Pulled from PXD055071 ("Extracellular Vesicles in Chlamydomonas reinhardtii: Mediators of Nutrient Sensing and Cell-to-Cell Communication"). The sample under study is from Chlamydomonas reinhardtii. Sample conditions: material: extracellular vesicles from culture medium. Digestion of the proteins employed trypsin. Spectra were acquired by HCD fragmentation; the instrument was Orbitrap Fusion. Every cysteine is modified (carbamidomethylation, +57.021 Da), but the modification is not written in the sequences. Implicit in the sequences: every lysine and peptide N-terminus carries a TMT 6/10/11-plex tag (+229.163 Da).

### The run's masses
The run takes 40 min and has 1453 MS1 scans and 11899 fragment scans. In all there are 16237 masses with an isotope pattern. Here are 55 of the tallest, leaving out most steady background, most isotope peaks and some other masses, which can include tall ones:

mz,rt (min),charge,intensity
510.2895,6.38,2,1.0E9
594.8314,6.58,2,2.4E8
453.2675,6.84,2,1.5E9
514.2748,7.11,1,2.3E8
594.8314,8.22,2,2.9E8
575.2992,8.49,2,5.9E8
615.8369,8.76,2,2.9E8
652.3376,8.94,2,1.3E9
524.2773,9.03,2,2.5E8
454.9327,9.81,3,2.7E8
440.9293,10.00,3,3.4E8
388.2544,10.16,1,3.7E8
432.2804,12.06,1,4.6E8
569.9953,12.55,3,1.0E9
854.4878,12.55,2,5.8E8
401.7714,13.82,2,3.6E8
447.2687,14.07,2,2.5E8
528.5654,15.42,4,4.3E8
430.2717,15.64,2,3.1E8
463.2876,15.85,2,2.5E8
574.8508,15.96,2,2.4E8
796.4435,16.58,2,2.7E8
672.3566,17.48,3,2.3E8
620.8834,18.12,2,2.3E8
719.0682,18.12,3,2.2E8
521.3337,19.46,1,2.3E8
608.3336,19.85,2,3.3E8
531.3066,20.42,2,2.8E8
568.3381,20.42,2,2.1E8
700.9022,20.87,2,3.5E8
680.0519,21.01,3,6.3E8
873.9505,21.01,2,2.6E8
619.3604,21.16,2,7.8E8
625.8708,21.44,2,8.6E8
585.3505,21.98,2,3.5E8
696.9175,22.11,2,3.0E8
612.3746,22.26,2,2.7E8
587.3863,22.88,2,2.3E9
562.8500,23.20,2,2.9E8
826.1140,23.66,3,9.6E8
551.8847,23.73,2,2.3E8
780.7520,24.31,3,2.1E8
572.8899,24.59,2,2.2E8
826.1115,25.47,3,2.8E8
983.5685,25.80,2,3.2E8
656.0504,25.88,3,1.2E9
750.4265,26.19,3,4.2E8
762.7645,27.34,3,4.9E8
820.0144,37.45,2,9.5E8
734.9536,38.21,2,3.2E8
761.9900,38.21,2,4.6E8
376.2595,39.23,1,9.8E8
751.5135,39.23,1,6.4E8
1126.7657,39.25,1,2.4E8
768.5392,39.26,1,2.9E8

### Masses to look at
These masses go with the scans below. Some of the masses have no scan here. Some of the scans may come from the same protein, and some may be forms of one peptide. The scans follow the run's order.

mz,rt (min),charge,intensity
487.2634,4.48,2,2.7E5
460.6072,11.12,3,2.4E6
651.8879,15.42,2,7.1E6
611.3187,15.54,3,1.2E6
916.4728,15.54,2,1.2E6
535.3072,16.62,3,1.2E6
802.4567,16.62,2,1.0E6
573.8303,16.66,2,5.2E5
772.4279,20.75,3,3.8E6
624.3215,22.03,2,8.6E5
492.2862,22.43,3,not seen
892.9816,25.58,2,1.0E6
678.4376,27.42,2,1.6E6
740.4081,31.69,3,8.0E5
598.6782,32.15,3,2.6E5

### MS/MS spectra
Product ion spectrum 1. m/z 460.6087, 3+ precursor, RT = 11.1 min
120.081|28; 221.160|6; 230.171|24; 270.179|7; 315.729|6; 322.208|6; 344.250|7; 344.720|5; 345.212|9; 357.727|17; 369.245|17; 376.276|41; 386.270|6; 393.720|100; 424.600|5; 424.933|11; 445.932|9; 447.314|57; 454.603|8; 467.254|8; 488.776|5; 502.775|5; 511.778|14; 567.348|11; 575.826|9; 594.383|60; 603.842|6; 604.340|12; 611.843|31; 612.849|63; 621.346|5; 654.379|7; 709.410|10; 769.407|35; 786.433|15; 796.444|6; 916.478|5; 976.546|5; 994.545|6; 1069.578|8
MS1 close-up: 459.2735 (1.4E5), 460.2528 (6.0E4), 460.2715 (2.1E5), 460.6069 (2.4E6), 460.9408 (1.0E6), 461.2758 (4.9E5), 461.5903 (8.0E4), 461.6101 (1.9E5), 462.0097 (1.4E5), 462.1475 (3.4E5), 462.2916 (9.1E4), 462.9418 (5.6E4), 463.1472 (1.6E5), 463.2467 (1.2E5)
Proposed peptide: RPTSDFAK
Certainty: confident
Other possibilities: none
Assignments:
120.081: imm. F
230.171: tag ion
376.276: y_1
386.270: b_1
393.720: b_5^2
447.314: y_2
454.603: parent-H2O^3
467.254: b_6^2
502.775: b_7^2
567.348: b_3-NH3
594.383: y_3
654.379: b_4-NH3
709.410: y_4
769.407: b_5-NH3
786.433: b_5
796.444: y_5
916.478: b_6-NH3
994.545: y_7

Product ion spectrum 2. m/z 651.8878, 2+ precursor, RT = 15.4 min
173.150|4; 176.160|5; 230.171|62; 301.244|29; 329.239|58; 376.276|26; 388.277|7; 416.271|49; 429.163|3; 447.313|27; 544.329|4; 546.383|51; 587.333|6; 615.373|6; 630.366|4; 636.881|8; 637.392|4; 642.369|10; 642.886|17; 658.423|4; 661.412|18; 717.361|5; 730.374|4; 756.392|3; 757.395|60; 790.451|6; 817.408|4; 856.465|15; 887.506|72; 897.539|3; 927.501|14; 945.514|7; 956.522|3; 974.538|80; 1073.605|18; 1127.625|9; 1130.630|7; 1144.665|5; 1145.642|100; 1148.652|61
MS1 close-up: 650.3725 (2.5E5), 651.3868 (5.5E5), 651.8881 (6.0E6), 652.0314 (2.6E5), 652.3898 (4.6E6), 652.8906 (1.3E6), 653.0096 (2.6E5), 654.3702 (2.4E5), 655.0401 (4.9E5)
Proposed peptide: VSPEDVAK
Certainty: confident
Other possibilities: none
Assignments:
230.171: tag ion
301.244: a_1
329.239: b_1
376.276: y_1
388.277: a_2
416.271: b_2
429.163: int(SPED)
447.313: y_2
546.383: y_3
642.369: b_4
642.886: parent-H2O^2
661.412: y_4
757.395: b_5
790.451: y_5
856.465: b_6
887.506: y_6
927.501: b_7
956.522: y_7-H2O
974.538: y_7

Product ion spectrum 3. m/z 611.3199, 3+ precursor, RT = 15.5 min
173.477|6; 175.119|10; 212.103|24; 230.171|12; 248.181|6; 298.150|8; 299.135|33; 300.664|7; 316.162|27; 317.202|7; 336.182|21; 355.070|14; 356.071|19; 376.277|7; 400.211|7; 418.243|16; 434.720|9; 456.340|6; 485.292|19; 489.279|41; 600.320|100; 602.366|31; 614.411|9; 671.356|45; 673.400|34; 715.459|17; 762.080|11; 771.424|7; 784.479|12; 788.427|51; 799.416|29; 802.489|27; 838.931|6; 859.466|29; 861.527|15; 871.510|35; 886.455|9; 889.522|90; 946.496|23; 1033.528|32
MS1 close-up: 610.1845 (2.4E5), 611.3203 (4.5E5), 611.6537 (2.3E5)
Proposed peptide: SPADAQSSADAIAATAR
Certainty: confident
Other possibilities: none
Assignments:
175.119: y_1
230.171: tag ion
317.202: b_1
418.243: y_4
485.292: b_3
489.279: y_5
600.320: b_4
602.366: y_6
671.356: b_5
673.400: y_7
771.424: a_6
788.427: y_8
799.416: b_6
859.466: y_9
886.455: b_7
946.496: y_10
1033.528: y_11

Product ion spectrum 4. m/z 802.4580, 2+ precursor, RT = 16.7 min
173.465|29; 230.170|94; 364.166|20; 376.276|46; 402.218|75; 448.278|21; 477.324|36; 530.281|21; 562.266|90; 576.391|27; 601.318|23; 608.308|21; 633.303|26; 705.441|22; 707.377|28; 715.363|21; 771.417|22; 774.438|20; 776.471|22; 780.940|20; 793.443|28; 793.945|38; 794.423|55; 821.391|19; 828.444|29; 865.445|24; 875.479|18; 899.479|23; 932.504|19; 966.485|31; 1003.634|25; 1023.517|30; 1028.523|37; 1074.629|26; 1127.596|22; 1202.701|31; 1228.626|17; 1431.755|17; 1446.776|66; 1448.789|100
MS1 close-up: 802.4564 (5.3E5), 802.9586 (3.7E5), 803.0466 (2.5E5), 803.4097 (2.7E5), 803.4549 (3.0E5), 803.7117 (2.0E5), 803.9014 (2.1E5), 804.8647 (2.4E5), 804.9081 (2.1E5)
Proposed peptide: GDQAGGLAEVTK
Certainty: confident
Other possibilities: none
Assignments:
230.170: tag ion
376.276: y_1
402.218: b_2
477.324: y_2
530.281: b_3
576.391: y_3
601.318: b_4
705.441: y_4
715.363: b_6
776.471: y_5
793.443: parent-H2O^2
793.945: parent-NH3^2
828.444: b_7
899.479: b_8
1028.523: b_9
1074.629: y_9
1127.596: b_10
1202.701: y_10
1228.626: b_11

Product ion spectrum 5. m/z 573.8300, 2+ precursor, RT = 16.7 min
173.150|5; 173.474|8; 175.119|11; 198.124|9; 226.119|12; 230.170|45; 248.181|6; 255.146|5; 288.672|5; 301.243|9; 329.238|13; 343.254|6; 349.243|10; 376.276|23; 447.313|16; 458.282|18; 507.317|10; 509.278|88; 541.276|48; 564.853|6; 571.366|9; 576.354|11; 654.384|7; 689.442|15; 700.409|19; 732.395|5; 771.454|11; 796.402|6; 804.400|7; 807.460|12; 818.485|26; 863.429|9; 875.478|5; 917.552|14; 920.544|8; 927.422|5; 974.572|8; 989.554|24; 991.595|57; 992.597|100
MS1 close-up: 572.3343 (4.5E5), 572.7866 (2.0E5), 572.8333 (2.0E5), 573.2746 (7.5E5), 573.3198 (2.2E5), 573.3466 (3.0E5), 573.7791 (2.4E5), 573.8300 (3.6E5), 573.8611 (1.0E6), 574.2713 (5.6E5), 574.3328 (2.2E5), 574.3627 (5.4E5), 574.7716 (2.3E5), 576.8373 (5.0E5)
Proposed peptide: LTLSACPR
Certainty: tentative
Other possibilities: LMGIAEQR (doubtful)
Assignments (best match):
175.119: y_1
230.170: tag ion
255.146: y_2-NH3
343.254: b_1
804.400: y_7
875.478: b_6

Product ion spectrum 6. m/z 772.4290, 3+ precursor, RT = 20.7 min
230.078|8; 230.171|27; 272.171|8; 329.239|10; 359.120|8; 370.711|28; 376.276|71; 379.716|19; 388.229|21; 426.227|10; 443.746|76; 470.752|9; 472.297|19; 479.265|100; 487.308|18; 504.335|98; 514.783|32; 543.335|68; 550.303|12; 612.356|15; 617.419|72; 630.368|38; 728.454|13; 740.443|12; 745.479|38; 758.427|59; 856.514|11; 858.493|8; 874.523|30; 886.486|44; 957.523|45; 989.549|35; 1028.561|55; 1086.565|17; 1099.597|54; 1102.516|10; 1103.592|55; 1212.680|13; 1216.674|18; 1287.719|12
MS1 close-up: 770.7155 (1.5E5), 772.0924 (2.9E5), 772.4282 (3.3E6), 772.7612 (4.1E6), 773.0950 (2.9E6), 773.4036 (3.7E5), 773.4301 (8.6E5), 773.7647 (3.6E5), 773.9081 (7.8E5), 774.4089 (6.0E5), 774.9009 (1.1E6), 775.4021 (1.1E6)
Proposed peptide: ELASQQAAALNDEQLQK
Certainty: confident
Other possibilities: none
Assignments:
230.078: int(ND)
230.171: tag ion
359.120: int(NDE)
376.276: y_1
472.297: b_2
487.308: y_2-NH3
504.335: y_2
543.335: b_3
612.356: b_4-H2O
617.419: y_3
630.368: b_4
728.454: y_4-NH3
745.479: y_4
758.427: b_5
856.514: y_5-H2O
858.493: a_6
874.523: y_5
886.486: b_6
957.523: b_7
989.549: y_6
1028.561: b_8
1086.565: y_7-NH3
1099.597: b_9
1103.592: y_7
1212.680: b_10
1216.674: y_8
1287.719: y_9

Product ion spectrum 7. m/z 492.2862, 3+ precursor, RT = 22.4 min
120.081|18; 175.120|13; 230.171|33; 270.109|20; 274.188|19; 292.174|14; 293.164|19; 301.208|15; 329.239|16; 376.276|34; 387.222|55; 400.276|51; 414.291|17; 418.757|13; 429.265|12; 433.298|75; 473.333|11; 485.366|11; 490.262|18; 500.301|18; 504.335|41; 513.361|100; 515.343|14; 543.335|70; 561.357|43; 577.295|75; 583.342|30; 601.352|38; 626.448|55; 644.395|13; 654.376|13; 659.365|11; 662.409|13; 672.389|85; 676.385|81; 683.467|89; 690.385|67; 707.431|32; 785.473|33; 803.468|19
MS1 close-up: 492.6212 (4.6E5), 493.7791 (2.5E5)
Proposed peptide: GAAATALLSSEVR
Certainty: confident
Other possibilities: none
Assignments:
175.120: y_1
230.171: tag ion
274.188: y_2
429.265: b_3
490.262: y_4
500.301: b_4
577.295: y_5
583.342: b_5-H2O
601.352: b_5
644.395: a_6
654.376: b_6-H2O
672.389: b_6
690.385: y_6
785.473: b_7
803.468: y_7

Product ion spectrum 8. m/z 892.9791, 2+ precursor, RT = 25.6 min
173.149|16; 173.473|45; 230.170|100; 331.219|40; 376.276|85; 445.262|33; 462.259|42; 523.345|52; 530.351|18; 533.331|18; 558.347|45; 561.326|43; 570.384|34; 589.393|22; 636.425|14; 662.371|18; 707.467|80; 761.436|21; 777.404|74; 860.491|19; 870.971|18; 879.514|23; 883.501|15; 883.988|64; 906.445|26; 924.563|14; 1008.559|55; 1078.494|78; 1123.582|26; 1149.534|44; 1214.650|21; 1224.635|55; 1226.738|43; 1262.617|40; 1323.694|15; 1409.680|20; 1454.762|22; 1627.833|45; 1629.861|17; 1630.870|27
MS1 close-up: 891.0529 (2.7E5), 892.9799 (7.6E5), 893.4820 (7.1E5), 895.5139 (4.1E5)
Proposed peptide: TMVTDEGDAIFK
Certainty: confident
Other possibilities: none
Assignments:
230.170: tag ion
331.219: b_1
376.276: y_1
462.259: b_2
523.345: y_2
533.331: a_3
561.326: b_3
636.425: y_3
662.371: b_4
707.467: y_4
777.404: b_5
879.514: y_6
906.445: b_6
1008.559: y_7
1078.494: b_8
1123.582: y_8
1149.534: b_9
1224.635: y_9
1262.617: b_10
1323.694: y_10
1409.680: b_11

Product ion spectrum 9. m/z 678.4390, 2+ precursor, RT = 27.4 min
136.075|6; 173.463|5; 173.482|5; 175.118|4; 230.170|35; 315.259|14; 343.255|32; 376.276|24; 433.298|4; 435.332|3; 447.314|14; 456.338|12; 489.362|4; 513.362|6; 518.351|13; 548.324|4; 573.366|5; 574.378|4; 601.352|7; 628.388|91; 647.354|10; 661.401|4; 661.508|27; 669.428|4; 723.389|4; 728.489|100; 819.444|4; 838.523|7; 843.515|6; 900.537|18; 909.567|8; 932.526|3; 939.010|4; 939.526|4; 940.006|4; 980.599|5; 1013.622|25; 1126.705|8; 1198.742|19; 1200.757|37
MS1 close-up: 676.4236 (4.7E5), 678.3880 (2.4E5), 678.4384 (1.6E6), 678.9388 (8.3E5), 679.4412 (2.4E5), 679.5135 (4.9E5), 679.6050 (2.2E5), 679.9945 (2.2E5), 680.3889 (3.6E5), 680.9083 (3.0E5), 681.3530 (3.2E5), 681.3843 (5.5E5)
Proposed peptide: ILGDPLAAK
Certainty: confident
Other possibilities: none
Assignments:
230.170: tag ion
315.259: a_1
343.255: b_1
376.276: y_1
447.314: y_2
456.338: b_2
513.362: b_3
518.351: y_3
628.388: b_4
669.428: parent-H2O^2
728.489: y_5
838.523: b_6
843.515: y_6
900.537: y_7
909.567: b_7
980.599: b_8
1013.622: y_8

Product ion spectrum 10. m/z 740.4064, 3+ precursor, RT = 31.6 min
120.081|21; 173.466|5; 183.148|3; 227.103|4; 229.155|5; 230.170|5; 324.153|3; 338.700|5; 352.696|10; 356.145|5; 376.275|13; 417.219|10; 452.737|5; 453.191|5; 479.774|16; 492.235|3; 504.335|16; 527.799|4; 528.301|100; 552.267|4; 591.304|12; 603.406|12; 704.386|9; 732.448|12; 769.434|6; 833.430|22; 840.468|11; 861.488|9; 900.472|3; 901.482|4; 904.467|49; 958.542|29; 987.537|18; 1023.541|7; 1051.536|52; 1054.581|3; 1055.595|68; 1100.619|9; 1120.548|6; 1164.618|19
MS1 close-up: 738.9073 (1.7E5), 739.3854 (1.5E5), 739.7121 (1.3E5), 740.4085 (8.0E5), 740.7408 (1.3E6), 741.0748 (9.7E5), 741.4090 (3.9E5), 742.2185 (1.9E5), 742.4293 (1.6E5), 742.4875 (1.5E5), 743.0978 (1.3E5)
Proposed peptide: DM(+15.99)VIEAFIPPEEVQK
Certainty: confident
Other possibilities: none
Assignments:
120.081: imm. F
227.103: int(PE)
230.170: tag ion
324.153: int(PPE)
356.145: int(PEE)
376.275: y_1
479.774: y_6^2
492.235: b_2
504.335: y_2
528.301: y_7^2
552.267: int(PPEEV)
591.304: b_3
603.406: y_3
704.386: b_4
732.448: y_4
769.434: b_5-CH4SO
833.430: b_5
840.468: b_6-CH4SO
861.488: y_5
904.467: b_6
958.542: y_6
987.537: b_7-CH4SO
1023.541: a_7
1051.536: b_7
1055.595: y_7
1100.619: b_8-CH4SO
1164.618: b_8

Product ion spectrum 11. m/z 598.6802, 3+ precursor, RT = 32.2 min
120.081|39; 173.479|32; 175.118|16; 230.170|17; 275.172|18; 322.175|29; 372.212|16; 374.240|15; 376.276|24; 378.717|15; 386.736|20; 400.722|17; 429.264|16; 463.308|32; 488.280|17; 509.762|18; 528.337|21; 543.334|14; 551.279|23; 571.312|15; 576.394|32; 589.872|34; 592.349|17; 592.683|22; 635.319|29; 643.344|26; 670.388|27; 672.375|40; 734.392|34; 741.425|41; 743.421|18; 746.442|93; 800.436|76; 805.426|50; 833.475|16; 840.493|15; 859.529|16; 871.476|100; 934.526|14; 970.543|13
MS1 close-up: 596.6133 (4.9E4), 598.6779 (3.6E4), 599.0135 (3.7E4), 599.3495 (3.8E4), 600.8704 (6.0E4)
Proposed peptide: EFHLFDTVLSK
Certainty: confident
Other possibilities: none
Assignments:
120.081: imm. F
230.170: tag ion
322.175: b_3^2
376.276: y_1
378.717: b_4^2
463.308: y_2
509.762: b_6^2
551.279: b_7-H2O^2
576.394: y_3
592.683: parent-H2O^3
643.344: b_3

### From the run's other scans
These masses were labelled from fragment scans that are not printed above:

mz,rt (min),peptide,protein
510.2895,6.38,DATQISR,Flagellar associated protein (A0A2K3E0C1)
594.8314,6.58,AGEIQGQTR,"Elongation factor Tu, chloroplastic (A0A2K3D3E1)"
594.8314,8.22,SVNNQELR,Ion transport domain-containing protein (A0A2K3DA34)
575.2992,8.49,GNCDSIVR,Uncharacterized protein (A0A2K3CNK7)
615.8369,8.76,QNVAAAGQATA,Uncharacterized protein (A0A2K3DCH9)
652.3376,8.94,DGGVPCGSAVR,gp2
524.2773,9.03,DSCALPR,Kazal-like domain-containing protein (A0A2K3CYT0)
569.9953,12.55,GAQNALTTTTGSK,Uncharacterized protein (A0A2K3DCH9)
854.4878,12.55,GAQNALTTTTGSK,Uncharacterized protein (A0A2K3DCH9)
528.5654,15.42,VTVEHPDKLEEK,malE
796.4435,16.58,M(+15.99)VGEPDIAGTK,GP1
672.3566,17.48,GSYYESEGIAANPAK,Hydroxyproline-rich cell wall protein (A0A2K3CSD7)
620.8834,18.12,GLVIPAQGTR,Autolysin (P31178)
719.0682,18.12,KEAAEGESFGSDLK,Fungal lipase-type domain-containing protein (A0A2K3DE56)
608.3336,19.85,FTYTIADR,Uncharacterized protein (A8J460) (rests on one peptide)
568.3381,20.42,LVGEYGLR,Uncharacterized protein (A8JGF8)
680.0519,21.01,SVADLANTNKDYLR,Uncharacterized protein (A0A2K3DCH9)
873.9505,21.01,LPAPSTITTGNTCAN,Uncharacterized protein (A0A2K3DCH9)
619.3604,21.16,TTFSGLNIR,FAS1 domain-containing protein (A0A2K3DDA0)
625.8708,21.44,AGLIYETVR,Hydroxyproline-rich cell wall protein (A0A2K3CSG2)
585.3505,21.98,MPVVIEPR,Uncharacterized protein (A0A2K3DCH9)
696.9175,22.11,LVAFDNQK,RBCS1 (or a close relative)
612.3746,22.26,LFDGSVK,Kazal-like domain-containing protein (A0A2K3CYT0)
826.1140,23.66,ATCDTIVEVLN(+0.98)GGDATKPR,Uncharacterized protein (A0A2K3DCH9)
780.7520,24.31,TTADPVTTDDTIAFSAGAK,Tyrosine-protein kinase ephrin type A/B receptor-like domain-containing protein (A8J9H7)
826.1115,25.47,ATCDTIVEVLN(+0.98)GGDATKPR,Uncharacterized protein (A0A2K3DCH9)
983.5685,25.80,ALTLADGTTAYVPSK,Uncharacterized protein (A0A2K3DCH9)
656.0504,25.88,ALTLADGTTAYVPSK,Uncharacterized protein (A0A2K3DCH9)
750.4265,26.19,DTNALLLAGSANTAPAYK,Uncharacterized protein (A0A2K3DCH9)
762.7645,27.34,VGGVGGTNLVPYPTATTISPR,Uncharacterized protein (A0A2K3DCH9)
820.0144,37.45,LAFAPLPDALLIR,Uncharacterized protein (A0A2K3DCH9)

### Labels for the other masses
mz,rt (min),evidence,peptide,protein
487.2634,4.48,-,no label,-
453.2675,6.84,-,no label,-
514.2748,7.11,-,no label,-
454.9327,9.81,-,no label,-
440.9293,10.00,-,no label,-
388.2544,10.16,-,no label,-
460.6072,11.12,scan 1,RPTSDFAK,FLA8
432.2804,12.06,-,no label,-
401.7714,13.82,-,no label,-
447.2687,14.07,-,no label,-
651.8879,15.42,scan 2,VSPEDVAK,S1 motif domain-containing protein (A0A2K3D261)
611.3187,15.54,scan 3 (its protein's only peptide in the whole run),SPADAQSSADAIAATAR,Protein phosphatase (A0A2K3DMI8) (rests on one peptide)
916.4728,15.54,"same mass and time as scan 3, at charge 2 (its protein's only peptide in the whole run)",SPADAQSSADAIAATAR,Protein phosphatase (A0A2K3DMI8) (rests on one peptide)
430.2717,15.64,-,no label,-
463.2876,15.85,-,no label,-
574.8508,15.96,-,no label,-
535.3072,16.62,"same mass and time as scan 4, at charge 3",GDQAGGLAEVTK,FLA8
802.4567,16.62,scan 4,GDQAGGLAEVTK,FLA8
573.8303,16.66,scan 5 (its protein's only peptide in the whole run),LTLSACPR (uncertain),"Uncharacterized protein (A0A2K3D0T5), if the peptide is right (rests on one peptide)"
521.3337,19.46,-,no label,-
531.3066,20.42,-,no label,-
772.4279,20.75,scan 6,ELASQQAAALNDEQLQK,FLA8
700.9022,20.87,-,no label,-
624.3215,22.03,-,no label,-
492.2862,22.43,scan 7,GAAATALLSSEVR,S1 motif domain-containing protein (A0A2K3D261)
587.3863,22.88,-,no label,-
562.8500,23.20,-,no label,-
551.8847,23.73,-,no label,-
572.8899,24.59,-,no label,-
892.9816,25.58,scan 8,TMVTDEGDAIFK,S1 motif domain-containing protein (A0A2K3D261)
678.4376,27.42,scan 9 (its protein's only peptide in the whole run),ILGDPLAAK,non-specific serine/threonine protein kinase (A0A2K3CTL5) (rests on one peptide)
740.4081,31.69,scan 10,DM(+15.99)VIEAFIPPEEVQK,FLA8
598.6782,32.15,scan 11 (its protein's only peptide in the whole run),EFHLFDTVLSK,Uncharacterized protein (A8J815) (rests on one peptide)
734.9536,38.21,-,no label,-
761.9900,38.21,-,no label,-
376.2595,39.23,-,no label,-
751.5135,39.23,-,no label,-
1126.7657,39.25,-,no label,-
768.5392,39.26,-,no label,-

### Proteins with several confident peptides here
- Scans 1, 4, 6 and 10: 4 peptides of Kinesin-like protein (FLA8, A7LGV1). These scans cover residues 415-431, 503-514, 612-626 and 669-676 of its 768 residues.
- Scans 2, 7 and 8: 3 peptides of S1 motif domain-containing protein (CHLRE_12g490000v5, A0A2K3D261). These scans cover residues 91-98, 148-159 and 166-178 of its 333 residues.